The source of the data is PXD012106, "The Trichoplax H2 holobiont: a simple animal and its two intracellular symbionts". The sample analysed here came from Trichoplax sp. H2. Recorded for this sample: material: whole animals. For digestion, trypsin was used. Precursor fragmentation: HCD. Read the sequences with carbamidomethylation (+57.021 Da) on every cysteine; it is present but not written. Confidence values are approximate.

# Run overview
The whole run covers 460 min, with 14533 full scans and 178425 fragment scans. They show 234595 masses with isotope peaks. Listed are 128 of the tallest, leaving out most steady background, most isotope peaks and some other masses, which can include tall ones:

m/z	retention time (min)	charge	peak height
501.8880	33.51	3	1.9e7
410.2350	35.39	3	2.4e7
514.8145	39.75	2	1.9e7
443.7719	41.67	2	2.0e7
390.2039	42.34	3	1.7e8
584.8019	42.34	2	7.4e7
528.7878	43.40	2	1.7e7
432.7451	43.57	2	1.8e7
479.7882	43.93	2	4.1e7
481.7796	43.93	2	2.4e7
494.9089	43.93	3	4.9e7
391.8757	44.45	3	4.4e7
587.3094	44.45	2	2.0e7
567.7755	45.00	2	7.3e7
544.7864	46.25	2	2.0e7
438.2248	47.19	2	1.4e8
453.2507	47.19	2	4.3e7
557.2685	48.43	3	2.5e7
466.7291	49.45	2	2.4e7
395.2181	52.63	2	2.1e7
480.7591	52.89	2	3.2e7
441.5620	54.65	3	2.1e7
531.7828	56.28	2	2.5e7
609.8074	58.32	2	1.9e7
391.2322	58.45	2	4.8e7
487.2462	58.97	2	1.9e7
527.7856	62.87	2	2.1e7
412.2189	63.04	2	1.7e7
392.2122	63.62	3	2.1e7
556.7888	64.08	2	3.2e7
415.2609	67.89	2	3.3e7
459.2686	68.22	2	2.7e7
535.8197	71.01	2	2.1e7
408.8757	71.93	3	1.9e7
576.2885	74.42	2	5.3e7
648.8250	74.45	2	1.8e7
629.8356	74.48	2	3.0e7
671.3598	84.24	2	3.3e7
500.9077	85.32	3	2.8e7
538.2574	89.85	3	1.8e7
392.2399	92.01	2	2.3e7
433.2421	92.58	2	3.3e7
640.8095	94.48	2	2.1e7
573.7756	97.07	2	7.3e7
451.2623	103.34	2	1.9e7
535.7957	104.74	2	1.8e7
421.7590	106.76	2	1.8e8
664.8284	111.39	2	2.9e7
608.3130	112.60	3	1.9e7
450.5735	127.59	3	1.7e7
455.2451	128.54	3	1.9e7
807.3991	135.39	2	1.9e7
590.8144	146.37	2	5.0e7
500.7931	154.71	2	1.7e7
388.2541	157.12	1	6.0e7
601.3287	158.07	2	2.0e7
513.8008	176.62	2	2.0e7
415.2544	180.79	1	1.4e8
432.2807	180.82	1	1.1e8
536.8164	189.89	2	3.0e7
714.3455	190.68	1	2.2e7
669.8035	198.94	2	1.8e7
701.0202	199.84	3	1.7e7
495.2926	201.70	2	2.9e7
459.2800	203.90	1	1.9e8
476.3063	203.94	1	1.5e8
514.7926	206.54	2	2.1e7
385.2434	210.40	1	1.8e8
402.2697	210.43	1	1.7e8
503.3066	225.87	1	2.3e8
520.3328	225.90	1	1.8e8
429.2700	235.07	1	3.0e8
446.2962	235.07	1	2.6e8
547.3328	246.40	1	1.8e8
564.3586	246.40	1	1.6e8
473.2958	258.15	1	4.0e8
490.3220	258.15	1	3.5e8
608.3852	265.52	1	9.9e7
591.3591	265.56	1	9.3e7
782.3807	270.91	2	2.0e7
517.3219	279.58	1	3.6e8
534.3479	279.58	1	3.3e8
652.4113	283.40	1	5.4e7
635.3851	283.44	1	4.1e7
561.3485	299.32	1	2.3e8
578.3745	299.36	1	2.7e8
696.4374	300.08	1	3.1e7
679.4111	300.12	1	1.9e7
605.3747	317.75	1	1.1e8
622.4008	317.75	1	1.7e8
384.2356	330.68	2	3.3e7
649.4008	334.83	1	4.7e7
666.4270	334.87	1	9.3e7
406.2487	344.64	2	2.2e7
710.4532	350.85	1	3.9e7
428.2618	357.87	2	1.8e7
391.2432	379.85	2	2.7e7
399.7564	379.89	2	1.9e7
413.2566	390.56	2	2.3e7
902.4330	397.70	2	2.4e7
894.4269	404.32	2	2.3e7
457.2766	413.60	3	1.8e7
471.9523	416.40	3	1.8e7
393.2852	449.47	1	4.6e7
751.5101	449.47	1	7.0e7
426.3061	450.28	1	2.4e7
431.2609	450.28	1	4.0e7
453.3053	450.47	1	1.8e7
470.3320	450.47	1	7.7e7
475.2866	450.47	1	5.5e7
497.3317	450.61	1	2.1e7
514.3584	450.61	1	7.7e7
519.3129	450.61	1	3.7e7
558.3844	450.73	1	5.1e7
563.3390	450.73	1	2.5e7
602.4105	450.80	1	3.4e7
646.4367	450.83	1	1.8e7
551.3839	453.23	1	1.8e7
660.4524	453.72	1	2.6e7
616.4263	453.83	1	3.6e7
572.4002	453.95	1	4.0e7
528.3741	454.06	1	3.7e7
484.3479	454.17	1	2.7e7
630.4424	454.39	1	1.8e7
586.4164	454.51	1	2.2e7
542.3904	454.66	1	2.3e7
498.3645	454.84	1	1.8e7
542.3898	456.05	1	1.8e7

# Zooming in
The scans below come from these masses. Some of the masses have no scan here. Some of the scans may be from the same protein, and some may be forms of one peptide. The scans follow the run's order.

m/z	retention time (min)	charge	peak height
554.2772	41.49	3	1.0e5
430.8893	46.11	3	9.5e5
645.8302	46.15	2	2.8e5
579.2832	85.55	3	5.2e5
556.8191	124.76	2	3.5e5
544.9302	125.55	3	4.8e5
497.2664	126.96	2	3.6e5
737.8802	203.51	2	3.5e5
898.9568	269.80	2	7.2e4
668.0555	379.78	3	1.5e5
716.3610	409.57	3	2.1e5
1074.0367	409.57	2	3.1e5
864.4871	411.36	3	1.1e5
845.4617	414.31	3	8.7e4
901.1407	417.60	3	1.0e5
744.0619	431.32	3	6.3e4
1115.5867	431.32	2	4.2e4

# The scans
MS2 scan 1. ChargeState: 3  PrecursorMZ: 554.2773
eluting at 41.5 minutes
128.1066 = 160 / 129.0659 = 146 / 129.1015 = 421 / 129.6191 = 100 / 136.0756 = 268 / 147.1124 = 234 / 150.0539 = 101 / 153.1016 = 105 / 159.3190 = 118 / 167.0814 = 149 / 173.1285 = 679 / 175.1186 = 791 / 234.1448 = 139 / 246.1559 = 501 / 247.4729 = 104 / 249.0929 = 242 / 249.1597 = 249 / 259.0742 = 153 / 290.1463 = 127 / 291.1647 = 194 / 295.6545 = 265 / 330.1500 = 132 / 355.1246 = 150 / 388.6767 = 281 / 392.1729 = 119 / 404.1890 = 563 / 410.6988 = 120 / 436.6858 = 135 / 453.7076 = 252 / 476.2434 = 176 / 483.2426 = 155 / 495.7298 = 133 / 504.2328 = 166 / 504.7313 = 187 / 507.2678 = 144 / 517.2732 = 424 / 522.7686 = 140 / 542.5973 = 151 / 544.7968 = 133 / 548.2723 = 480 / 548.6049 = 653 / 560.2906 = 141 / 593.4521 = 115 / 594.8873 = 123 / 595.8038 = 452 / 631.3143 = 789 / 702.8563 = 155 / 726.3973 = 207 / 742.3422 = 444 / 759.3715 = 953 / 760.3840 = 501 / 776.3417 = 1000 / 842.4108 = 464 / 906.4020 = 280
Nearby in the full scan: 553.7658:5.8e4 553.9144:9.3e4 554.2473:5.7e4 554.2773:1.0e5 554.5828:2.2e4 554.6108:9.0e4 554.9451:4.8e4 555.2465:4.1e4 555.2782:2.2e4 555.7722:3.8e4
Rank 1: not identified

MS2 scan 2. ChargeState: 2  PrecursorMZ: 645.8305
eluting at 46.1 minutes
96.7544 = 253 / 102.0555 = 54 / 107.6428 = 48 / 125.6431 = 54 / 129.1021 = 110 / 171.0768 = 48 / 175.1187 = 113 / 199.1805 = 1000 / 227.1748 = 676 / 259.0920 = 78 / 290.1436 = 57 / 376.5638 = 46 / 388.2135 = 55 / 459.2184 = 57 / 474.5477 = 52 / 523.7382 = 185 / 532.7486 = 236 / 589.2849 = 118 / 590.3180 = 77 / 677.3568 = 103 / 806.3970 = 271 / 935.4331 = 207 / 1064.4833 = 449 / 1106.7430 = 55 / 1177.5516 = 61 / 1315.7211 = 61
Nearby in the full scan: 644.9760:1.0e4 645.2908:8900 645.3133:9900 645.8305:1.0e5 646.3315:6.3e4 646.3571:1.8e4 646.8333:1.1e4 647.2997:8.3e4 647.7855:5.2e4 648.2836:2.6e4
Rank 1: ILEEESTAKDR
Reliability: 99%
Protein: Uncharacterized protein (TRIADDRAFT_62630, B3SED8, Trichoplax adhaerens)
Peak labels: 102.06 is imm. E, 175.12 is y(1), 199.18 is a(2), 227.17 is b(2), 259.09 is EE internal, 290.14 is y(2), 459.22 is y(8)-H2O++, 523.74 is y(9)-H2O++, 532.75 is y(9)++, 589.28 is y(10)++, 590.32 is y(5), 677.36 is y(6), 806.40 is y(7), 935.43 is y(8), 1064.48 is y(9), 1177.55 is y(10)

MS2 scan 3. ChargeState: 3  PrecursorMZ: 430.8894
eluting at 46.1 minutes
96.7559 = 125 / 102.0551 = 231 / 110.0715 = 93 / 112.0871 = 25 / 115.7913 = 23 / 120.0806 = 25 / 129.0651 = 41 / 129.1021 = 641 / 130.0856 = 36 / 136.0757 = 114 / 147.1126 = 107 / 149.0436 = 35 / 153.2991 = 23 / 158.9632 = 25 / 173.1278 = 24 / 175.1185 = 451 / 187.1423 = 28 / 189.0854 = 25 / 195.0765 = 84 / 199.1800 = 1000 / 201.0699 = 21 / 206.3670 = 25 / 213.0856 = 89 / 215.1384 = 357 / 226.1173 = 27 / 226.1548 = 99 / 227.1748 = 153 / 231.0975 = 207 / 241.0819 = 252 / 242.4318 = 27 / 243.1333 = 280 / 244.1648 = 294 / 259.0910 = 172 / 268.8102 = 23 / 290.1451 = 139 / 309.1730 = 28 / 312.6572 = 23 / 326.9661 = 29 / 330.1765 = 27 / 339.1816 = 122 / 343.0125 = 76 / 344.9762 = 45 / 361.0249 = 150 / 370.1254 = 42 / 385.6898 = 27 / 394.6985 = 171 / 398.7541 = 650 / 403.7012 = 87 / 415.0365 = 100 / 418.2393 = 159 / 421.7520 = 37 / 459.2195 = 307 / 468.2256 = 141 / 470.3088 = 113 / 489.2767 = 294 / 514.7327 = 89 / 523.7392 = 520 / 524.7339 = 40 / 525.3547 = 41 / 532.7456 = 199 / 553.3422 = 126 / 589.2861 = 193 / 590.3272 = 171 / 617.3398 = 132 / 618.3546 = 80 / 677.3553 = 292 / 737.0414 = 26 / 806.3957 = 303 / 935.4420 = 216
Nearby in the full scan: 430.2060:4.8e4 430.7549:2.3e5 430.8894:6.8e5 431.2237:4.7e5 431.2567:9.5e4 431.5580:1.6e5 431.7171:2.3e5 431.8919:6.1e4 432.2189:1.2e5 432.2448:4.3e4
Same neutral mass as scan 2, at another charge and at about the same time. The peaks in common include that scan's y(1), y(2), y(5), y(6), y(7), y(8), y(9)++ and y(10)++.
Rank 1: ILEEESTAKDR
Reliability: 99%
Protein: Uncharacterized protein (TRIADDRAFT_62630, B3SED8, Trichoplax adhaerens)
Peak labels: 102.06 is imm. E, 112.09 is imm. R-NH3, 175.12 is y(1), 189.09 is ST internal, 199.18 is a(2), 215.14 is LE-CO internal, 227.17 is b(2), 231.10 is EE-CO internal, 241.08 is EE-H2O internal, 243.13 is LE internal, 259.09 is EE internal, 290.15 is y(2), 330.18 is y(6)-H2O++, 339.18 is y(6)++, 394.70 is y(7)-H2O++, 403.70 is y(7)++, 418.24 is y(3), 459.22 is y(8)-H2O++, 468.23 is y(8)++, 489.28 is y(4), 523.74 is y(9)-H2O++, 532.75 is y(9)++, 589.29 is y(10)++, 590.33 is y(5), 677.36 is y(6), 806.40 is y(7), 935.44 is y(8)

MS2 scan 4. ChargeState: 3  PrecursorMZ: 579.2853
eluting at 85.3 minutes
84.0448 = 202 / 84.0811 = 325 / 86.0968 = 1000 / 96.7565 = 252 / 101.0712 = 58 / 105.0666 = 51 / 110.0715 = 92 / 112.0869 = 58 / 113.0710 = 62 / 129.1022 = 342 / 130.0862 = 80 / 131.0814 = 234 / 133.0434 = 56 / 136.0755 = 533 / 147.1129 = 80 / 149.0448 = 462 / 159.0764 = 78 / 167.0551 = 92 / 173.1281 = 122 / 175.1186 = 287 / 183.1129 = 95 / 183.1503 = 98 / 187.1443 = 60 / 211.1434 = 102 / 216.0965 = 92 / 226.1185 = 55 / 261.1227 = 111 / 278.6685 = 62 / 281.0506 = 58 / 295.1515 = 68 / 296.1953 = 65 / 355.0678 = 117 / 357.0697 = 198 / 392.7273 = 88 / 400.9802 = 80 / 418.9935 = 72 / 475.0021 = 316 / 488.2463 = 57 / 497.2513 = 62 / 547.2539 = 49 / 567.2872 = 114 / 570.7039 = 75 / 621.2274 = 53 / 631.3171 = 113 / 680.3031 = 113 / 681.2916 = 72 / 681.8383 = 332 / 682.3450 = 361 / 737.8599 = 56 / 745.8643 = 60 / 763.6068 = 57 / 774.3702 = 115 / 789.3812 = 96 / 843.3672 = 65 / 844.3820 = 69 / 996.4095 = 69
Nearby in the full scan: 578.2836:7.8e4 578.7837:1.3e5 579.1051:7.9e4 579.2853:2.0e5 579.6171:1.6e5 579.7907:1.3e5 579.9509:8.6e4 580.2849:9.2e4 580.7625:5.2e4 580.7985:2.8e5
Rank 1: GTSQTQSFDLDRPQR
Reliability: 99%
Protein: Uncharacterized protein (TRIADDRAFT_62630, B3SED8, Trichoplax adhaerens)
Peak labels: 84.04 is imm. Q-NH3, 86.10 is imm. L/I, 101.07 is imm. Q, 112.09 is imm. R-NH3, 131.08 is a(2), 159.08 is b(2), 175.12 is y(1), 278.67 is y(4)++, 392.73 is y(6)++, 567.29 is y(9)++, 631.32 is y(10)++, 681.84 is y(11)++, 682.35 is y(11)++ isotope, 745.86 is y(12)++, 789.38 is y(13)++

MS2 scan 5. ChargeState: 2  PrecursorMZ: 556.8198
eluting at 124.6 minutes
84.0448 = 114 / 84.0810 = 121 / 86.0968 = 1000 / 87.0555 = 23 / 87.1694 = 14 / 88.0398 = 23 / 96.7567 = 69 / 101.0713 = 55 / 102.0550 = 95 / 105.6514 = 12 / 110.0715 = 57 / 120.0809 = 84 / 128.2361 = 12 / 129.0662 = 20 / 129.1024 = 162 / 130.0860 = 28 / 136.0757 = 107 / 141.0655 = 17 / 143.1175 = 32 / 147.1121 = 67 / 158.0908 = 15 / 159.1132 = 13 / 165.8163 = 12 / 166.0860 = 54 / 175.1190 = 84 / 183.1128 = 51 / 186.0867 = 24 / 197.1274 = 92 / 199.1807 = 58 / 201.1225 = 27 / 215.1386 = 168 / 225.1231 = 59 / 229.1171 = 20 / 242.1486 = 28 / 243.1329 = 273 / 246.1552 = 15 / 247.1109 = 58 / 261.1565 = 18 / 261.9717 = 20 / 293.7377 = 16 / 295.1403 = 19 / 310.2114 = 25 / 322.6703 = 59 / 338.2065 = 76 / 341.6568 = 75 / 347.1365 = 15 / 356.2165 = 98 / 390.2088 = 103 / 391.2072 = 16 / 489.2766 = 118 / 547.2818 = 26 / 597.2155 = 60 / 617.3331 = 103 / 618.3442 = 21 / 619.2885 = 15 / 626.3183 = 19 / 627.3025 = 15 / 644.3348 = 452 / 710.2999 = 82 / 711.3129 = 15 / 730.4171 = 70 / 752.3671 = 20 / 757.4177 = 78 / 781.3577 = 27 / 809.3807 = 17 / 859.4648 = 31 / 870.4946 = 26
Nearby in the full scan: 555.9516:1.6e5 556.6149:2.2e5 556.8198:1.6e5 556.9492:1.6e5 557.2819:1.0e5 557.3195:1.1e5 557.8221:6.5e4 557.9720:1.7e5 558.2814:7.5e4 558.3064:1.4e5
Rank 1: ELIIPSQANK
Reliability: 99%
Protein: NADH-ubiquinone oxidoreductase chain 1 (nad1, Q1AGX4, Trichoplax adhaerens)
Peak labels: 84.04 is imm. E-H2O, 84.08 is imm. K-NH3, 86.10 is imm. L/I, 87.06 is imm. N, 101.07 is imm. Q, 102.06 is a(1), 129.10 is y(1)-H2O, 130.09 is y(1)-NH3, 147.11 is y(1), 158.09 is AN-CO internal, 186.09 is AN internal, 215.14 is a(2), 225.12 is b(2)-H2O, 243.13 is b(2), 261.16 is y(2), 322.67 is y(6)++, 338.21 is b(3)-H2O, 356.22 is b(3), 547.28 is y(5), 626.32 is y(6)-H2O, 627.30 is y(6)-NH3, 644.33 is y(6), 757.42 is y(7), 870.49 is y(8)

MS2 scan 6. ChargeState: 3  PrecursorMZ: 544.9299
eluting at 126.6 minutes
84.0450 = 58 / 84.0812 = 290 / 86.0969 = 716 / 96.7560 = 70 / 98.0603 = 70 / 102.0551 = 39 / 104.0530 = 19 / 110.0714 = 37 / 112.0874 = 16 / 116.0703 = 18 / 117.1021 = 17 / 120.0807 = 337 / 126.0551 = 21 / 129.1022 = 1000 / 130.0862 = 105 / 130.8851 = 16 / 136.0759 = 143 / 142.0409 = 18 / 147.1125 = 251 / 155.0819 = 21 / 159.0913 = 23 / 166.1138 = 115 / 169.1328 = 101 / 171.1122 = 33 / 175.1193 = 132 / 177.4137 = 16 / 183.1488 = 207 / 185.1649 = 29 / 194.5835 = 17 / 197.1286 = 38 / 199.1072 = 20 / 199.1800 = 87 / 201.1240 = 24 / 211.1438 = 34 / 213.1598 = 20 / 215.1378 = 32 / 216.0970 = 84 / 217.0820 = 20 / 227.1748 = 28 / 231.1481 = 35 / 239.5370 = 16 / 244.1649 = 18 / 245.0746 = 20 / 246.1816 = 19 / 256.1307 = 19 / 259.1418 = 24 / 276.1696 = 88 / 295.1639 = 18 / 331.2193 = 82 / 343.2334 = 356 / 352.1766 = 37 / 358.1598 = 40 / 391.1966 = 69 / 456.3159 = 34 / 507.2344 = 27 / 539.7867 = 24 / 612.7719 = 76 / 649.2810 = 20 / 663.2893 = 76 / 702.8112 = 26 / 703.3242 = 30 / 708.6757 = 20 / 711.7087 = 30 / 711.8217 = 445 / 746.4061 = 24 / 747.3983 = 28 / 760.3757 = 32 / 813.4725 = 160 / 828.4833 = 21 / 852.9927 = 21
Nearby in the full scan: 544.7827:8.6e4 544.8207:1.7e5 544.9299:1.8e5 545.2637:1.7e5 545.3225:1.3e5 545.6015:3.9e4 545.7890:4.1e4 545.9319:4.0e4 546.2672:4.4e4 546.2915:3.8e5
Rank 1: LPPTGYWDEQDRR
Reliability: 99%
Protein: NADH dehydrogenase [ubiquinone] 1 beta subcomplex subunit 8, mitochondrial (TRIADDRAFT_63737, B3RRM7, Trichoplax adhaerens)
Peak labels: 84.05 is imm. E-H2O, 86.10 is imm. L/I, 102.06 is imm. E, 112.09 is imm. R-NH3, 136.08 is imm. Y, 159.09 is imm. W, 166.11 is y(2)++, 175.12 is y(1), 183.15 is a(2), 211.14 is b(2), 256.13 is PTG internal, 331.22 is y(2), 352.18 is y(5)++, 507.23 is y(12)+++, 612.77 is y(9)++, 663.29 is y(10)++, 702.81 is y(11)-H2O++, 711.82 is y(11)++
Further peaks fit a co-eluting peptide: FKDEIIPVK, 2+, precursor 544.82. Ions: 147.11 is y(1), 246.18 is y(2), 276.17 is b(2), 343.23 is y(3), 391.20 is b(3), 456.32 is y(4), 746.41 is b(6), 813.47 is y(7)

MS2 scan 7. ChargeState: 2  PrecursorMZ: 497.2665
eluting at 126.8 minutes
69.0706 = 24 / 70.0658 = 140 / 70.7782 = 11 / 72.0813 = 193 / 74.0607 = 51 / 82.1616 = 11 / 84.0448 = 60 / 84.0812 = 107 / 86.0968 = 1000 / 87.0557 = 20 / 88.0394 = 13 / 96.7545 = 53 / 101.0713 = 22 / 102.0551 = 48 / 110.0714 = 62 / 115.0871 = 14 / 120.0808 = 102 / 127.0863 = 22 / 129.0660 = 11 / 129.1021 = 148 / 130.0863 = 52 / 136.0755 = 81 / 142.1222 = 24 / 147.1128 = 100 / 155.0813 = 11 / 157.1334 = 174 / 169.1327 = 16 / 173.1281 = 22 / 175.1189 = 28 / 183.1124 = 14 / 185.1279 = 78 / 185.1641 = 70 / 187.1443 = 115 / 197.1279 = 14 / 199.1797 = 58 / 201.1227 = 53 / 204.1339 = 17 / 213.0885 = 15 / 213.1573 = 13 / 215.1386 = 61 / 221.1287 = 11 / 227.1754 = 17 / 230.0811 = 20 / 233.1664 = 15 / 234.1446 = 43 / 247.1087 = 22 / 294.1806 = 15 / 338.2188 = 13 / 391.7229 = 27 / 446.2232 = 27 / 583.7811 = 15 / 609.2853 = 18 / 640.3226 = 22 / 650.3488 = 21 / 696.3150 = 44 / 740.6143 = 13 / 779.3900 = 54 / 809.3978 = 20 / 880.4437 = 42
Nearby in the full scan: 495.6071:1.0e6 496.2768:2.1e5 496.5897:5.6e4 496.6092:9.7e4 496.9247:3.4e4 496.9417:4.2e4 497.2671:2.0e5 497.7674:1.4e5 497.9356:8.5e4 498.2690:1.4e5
Rank 1: ALLSYPDSK
Reliability: 95%
Protein: glutamate carboxypeptidase II (TRIADDRAFT_32203, B3SAH3, Trichoplax adhaerens)
Peak labels: 70.07 is imm. P, 84.08 is imm. K-NH3, 86.10 is imm. L/I, 88.04 is imm. D, 129.10 is y(1)-H2O, 130.09 is y(1)-NH3, 136.08 is imm. Y, 147.11 is y(1), 157.13 is a(2), 173.13 is LS-CO internal, 183.11 is LS-H2O internal, 185.13 is b(2), 199.18 is LL-CO internal, 201.12 is LS internal, 213.09 is PD internal, 227.18 is LL internal, 234.14 is y(2), 446.22 is y(4), 609.29 is y(5), 696.32 is y(6), 809.40 is y(7)

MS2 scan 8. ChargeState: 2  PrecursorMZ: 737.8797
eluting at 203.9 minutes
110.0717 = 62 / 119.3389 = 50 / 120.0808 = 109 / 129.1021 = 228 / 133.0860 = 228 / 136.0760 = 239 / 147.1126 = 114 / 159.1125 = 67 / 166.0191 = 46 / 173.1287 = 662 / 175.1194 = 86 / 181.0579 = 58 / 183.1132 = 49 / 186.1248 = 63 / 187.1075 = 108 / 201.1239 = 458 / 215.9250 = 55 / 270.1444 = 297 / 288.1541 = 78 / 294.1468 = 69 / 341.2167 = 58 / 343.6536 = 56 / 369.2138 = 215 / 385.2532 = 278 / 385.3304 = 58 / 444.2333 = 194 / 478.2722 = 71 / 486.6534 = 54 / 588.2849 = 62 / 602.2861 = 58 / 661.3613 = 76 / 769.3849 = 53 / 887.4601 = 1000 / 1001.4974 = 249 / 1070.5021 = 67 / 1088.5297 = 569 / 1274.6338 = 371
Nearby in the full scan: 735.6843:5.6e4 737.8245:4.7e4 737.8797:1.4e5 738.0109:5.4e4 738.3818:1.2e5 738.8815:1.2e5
Rank 1: SISVSNPEFEPLR
Reliability: 99%
Protein: Uncharacterized protein (TRIADDRAFT_62630, B3SED8, Trichoplax adhaerens)
Peak labels: 120.08 is imm. F, 159.11 is SV-CO internal, 173.13 is a(2), 175.12 is y(1), 183.11 is b(2)-H2O, 187.11 is SV internal, 201.12 is b(2), 270.14 is b(3)-H2O, 288.15 is b(3), 369.21 is b(4)-H2O, 385.25 is y(3), 444.23 is y(7)++, 661.36 is y(5), 887.46 is y(7), 1001.50 is y(8), 1088.53 is y(9), 1274.63 is y(11)

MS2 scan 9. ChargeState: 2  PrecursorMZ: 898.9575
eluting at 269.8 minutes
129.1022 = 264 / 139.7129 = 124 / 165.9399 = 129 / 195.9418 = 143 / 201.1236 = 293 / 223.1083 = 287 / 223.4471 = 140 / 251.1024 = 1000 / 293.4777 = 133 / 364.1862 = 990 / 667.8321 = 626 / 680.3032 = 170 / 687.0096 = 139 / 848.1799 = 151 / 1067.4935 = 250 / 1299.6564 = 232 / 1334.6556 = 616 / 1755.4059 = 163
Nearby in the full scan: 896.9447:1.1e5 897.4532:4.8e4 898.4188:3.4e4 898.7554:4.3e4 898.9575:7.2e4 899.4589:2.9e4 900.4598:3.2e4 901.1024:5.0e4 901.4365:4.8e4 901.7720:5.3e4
Rank 1: SYIVPGLGDAGDLAYGTK
Reliability: 60%
Other possibilities: anything else (40%)
Protein: uracil phosphoribosyltransferase (TRIADDRAFT_19984, B3RI24, Trichoplax adhaerens), if the peptide is right
Peak labels: 129.10 is y(1)-H2O, 223.11 is a(2), 251.10 is b(2), 364.19 is b(3), 667.83 is y(14)++, 1067.49 is y(11), 1334.66 is y(14)

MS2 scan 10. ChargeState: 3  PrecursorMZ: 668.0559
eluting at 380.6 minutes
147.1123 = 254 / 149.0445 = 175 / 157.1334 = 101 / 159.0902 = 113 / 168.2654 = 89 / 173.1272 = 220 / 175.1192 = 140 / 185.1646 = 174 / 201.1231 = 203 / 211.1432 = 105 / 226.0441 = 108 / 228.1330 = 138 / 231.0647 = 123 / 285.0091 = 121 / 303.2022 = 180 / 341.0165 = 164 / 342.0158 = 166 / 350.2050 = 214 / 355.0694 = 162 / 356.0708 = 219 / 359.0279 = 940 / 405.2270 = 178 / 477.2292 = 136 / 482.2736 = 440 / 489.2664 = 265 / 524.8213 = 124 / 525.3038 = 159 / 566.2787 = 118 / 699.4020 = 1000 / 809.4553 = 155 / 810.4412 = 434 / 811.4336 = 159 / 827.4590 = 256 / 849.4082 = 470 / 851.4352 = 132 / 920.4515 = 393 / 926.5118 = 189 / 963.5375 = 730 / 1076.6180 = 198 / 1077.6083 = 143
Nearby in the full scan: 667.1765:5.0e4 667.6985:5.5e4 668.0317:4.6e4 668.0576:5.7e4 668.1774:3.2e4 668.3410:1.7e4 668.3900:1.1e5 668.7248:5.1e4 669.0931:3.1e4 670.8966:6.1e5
Rank 1: KGPAIVGPWGLVQPIADGVK
Reliability: 90%
Protein: NADH-ubiquinone oxidoreductase chain 1 (nad1, Q1AGX4, Trichoplax adhaerens)
Peak labels: 147.11 is y(1), 159.09 is imm. W, 211.14 is PI internal, 228.13 is VQ internal, 303.20 is y(3), 350.21 is y(7)++, 405.23 is y(8)-H2O++, 482.27 is b(10)++, 489.27 is y(5), 699.40 is y(7), 809.46 is y(8)-H2O, 810.44 is y(8)-NH3, 827.46 is y(8), 963.54 is b(10), 1076.62 is b(11)

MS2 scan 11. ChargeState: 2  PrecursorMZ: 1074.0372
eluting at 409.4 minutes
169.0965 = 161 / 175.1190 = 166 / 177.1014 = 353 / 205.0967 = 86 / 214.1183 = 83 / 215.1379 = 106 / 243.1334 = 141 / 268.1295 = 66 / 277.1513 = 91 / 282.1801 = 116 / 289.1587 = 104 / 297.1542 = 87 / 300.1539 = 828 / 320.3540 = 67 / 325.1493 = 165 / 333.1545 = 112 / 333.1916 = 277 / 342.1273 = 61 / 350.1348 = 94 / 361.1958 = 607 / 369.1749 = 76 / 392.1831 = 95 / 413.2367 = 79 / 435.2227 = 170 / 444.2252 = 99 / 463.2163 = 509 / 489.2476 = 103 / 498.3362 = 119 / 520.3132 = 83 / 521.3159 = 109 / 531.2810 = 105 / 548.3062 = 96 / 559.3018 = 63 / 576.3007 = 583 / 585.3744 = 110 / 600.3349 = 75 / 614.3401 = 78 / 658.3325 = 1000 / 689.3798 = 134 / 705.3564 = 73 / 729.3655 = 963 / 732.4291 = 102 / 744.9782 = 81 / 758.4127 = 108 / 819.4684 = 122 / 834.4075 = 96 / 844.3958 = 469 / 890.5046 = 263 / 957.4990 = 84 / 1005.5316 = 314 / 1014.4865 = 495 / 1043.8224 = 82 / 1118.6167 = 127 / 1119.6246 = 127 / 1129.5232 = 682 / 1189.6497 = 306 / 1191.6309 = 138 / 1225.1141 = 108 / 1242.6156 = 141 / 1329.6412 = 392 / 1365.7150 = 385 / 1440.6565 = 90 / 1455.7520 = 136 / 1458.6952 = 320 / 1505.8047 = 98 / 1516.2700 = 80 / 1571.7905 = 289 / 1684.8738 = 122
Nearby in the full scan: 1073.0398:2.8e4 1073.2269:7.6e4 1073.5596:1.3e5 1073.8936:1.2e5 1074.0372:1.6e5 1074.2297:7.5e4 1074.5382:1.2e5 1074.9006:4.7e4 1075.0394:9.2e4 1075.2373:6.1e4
Rank 1: DAIYLLESLDGLDAPAEWR
Reliability: 99%
Protein: glutamate carboxypeptidase II (TRIADDRAFT_32203, B3SAH3, Trichoplax adhaerens)
Peak labels: 169.10 is AP internal, 175.12 is y(1), 215.14 is LE-CO internal, 243.13 is LE internal, 300.15 is b(3), 361.20 is y(2), 369.17 is APAE internal, 435.22 is a(4), 463.22 is b(4), 548.31 is a(5), 576.30 is b(5), 658.33 is y(5), 689.38 is b(6), 729.37 is y(6), 834.41 is y(15)-NH3++, 844.40 is y(7), 1014.49 is y(9), 1129.52 is y(10), 1242.62 is y(11), 1329.64 is y(12), 1440.66 is y(13)-H2O, 1458.70 is y(13), 1571.79 is y(14), 1684.87 is y(15)

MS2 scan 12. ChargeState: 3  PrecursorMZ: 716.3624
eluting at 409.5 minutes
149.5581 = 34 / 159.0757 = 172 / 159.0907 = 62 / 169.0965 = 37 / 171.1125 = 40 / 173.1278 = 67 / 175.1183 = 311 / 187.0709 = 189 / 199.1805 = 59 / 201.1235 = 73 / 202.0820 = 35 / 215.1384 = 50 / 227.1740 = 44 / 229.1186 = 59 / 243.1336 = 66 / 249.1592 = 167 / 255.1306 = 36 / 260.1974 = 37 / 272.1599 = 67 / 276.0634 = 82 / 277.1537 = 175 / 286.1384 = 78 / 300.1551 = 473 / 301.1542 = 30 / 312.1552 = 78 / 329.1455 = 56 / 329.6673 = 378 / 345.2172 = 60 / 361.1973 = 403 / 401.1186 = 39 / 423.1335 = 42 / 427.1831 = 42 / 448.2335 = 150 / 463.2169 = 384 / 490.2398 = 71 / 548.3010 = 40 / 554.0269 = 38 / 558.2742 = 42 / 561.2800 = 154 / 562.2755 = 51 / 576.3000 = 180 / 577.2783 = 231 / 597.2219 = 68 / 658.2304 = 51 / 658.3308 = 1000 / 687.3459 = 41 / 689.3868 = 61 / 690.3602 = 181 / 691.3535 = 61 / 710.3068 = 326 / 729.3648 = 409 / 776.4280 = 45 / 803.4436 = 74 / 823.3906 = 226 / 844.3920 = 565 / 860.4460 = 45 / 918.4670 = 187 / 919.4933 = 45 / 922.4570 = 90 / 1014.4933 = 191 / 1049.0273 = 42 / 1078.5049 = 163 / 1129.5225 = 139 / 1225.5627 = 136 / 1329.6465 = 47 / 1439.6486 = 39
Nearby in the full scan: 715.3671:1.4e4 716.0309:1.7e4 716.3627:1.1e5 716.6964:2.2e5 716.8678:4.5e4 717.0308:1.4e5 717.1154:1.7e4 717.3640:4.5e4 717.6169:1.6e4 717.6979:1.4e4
The same neutral mass as scan 11, in a different charge state and at about the same time. The peaks in common include scan 11's y(1), y(2), y(5), y(6), y(7), y(9), y(10) and y(12).
Rank 1: DAIYLLESLDGLDAPAEWR
Reliability: 99%
Protein: glutamate carboxypeptidase II (TRIADDRAFT_32203, B3SAH3, Trichoplax adhaerens)
Peak labels: 159.08 is a(2), 159.09 is imm. W, 169.10 is AP internal, 171.11 is GL internal, 173.13 is SL-CO internal, 175.12 is y(1), 187.07 is b(2), 199.18 is LL-CO internal, 201.12 is SL internal, 215.14 is LE-CO internal, 227.17 is LL internal, 229.12 is LD internal, 243.13 is LE internal, 249.16 is IY-CO internal, 272.16 is a(3), 277.15 is IY internal, 286.14 is LDG internal, 300.16 is b(3), 329.67 is y(5)++, 361.20 is y(2), 463.22 is b(4), 490.24 is y(3), 561.28 is y(4), 576.30 is b(5), 658.33 is y(5), 689.39 is b(6), 729.36 is y(6), 844.39 is y(7), 1014.49 is y(9), 1129.52 is y(10), 1329.65 is y(12)
Further peaks fit a co-eluting peptide: DAHDSALIVFCDLIECIR, 3+, precursor 716.35. Ions: 448.23 is y(3), 577.28 is y(4), 597.22 is b(6), 690.36 is y(5), 710.31 is b(7), 803.44 is y(6), 823.39 is b(8), 918.47 is y(7), 922.46 is b(9), 1078.50 is y(8), 1225.56 is y(9)

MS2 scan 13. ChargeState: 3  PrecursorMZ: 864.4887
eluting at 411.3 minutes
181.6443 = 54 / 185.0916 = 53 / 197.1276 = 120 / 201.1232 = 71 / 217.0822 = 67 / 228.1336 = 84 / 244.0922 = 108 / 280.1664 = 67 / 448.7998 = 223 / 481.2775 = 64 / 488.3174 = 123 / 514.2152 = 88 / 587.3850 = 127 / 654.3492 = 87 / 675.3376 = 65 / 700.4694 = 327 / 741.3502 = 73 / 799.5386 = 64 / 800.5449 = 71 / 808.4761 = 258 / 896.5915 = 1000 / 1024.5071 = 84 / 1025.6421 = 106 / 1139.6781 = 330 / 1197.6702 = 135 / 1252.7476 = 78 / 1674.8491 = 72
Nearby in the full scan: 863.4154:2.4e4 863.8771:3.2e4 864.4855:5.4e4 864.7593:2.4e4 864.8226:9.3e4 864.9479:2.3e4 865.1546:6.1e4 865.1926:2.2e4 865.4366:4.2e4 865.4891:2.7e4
Rank 1: VTTPLGNVEMPSLINEPVIVSILR
Reliability: 90%
Protein: uracil phosphoribosyltransferase (TRIADDRAFT_19984, B3RI24, Trichoplax adhaerens)
Peak labels: 185.09 is PS internal, 197.13 is PV internal, 201.12 is b(2), 228.13 is IN internal, 244.09 is NE internal, 448.80 is y(8)++, 481.28 is PLGNV internal, 488.32 is y(4), 587.39 is y(5), 654.35 is PSLINE internal, 700.47 is y(6), 799.54 is y(7), 896.59 is y(8), 1024.51 is b(10)-H2O, 1025.64 is y(9), 1139.68 is y(10)

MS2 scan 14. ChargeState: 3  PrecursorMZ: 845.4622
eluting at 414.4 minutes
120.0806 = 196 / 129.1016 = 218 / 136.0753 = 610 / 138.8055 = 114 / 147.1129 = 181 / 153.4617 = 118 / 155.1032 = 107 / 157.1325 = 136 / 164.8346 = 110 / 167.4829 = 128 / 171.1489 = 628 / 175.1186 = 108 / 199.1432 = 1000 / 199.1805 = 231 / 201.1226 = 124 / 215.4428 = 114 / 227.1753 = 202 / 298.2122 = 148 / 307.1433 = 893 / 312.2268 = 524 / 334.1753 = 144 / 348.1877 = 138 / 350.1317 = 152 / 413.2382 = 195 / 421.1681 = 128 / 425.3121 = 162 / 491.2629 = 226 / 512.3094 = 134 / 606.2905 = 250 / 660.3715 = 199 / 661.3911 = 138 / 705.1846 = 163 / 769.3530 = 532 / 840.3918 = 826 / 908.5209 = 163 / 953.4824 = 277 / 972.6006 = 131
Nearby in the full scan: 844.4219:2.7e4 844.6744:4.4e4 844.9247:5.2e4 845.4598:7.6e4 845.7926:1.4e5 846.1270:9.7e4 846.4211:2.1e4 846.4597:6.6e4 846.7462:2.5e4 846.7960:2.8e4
Rank 1: VVILADPMLATGSSLLLAYDAICK
Reliability: 90%
Protein: uracil phosphoribosyltransferase (TRIADDRAFT_19984, B3RI24, Trichoplax adhaerens)
Peak labels: 129.10 is y(1)-H2O, 136.08 is imm. Y, 147.11 is y(1), 171.15 is a(2), 199.14 is b(2), 199.18 is IL-CO internal, 201.12 is SL internal, 227.18 is IL internal, 298.21 is ILA internal, 307.14 is y(2), 312.23 is b(3), 350.13 is AYD internal, 413.24 is ILAD internal, 421.17 is AYDA internal, 425.31 is b(4), 491.26 is y(4), 606.29 is y(5), 769.35 is y(6), 840.39 is y(7), 953.48 is y(8)

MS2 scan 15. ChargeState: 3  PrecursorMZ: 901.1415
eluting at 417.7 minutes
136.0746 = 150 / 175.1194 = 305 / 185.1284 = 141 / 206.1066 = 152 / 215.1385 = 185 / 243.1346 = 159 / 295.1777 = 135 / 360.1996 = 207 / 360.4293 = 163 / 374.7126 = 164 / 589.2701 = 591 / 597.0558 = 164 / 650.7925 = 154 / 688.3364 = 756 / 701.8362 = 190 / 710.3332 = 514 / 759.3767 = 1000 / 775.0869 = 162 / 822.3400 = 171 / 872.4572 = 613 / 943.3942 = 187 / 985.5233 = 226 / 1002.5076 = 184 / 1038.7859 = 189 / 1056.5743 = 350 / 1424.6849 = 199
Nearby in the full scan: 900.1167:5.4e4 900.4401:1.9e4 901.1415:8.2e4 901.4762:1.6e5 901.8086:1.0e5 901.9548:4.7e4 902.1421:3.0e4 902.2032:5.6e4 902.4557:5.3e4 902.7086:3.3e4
Rank 1: LQENLTYDEAIELLALLAVNDNAR
Reliability: 90%
Protein: Uncharacterized protein (TRIADDRAFT_62630, B3SED8, Trichoplax adhaerens)
Peak labels: 136.07 is imm. Y, 175.12 is y(1), 185.13 is AI internal, 215.14 is LT internal, 243.13 is IE internal, 360.20 is y(3), 589.27 is y(5), 688.34 is y(6), 759.38 is y(7), 872.46 is y(8), 1056.57 is y(10)

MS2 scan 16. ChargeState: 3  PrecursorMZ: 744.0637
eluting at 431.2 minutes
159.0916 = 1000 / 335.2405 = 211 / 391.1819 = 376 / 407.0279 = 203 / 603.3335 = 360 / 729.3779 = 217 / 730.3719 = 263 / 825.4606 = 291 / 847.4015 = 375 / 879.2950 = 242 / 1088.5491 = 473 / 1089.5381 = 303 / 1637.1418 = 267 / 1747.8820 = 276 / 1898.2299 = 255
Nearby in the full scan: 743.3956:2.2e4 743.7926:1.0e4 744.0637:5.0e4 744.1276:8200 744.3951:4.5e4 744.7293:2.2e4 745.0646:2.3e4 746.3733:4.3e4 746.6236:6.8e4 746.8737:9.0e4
Rank 1: IPSSMLTIWLGAIDEVLDEK
Reliability: 90%
Protein: uracil phosphoribosyltransferase (TRIADDRAFT_19984, B3RI24, Trichoplax adhaerens)
Peak labels: 159.09 is imm. W, 391.18 is y(3), 603.33 is y(5), 730.37 is b(7), 847.40 is y(7), 1088.55 is y(10)

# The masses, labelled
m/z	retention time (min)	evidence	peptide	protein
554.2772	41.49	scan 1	unknown	-
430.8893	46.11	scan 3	ILEEESTAKDR	Uncharacterized protein (B3SED8)
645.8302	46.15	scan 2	ILEEESTAKDR	Uncharacterized protein (B3SED8)
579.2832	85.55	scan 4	GTSQTQSFDLDRPQR	Uncharacterized protein (B3SED8)
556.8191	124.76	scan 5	ELIIPSQANK	nad1
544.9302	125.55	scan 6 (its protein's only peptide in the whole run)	LPPTGYWDEQDRR	NADH dehydrogenase [ubiquinone] 1 beta subcomplex subunit 8, mitochondrial (B3RRM7) (rests on one peptide)
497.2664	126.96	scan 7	ALLSYPDSK	glutamate carboxypeptidase II (B3SAH3)
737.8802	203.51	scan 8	SISVSNPEFEPLR	Uncharacterized protein (B3SED8)
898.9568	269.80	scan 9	SYIVPGLGDAGDLAYGTK (uncertain)	uracil phosphoribosyltransferase (B3RI24), if the peptide is right
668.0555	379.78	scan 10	KGPAIVGPWGLVQPIADGVK	nad1
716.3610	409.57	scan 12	DAIYLLESLDGLDAPAEWR	glutamate carboxypeptidase II (B3SAH3)
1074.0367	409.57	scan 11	DAIYLLESLDGLDAPAEWR	glutamate carboxypeptidase II (B3SAH3)
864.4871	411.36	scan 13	VTTPLGNVEMPSLINEPVIVSILR	uracil phosphoribosyltransferase (B3RI24)
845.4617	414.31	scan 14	VVILADPMLATGSSLLLAYDAICK	uracil phosphoribosyltransferase (B3RI24)
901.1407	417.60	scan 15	LQENLTYDEAIELLALLAVNDNAR	Uncharacterized protein (B3SED8)
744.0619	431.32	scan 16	IPSSMLTIWLGAIDEVLDEK	uracil phosphoribosyltransferase (B3RI24)
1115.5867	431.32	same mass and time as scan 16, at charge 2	IPSSMLTIWLGAIDEVLDEK	uracil phosphoribosyltransferase (B3RI24)

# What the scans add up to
- Scans 2, 3, 4, 8 and 15: 4 peptides of Uncharacterized protein (TRIADDRAFT_62630, B3SED8, Trichoplax adhaerens). These scans cover residues 126-149, 299-311, 646-660 and 690-700 of its 938 residues.
- Scans 5 and 10: 2 peptides of NADH-ubiquinone oxidoreductase chain 1 (nad1, Q1AGX4, Trichoplax adhaerens). These scans cover residues 42-61 and 66-75 of its 343 residues.
- Scans 7, 11 and 12: 2 peptides of glutamate carboxypeptidase II (TRIADDRAFT_32203, B3SAH3, Trichoplax adhaerens). These scans cover residues 43-51 and 226-244 of its 663 residues.
- Scans 13, 14 and 16: 3 peptides of uracil phosphoribosyltransferase (TRIADDRAFT_19984, B3RI24, Trichoplax adhaerens). These scans cover residues 64-87, 137-160 and 186-205 of its 224 residues. Scan 9 may belong here too.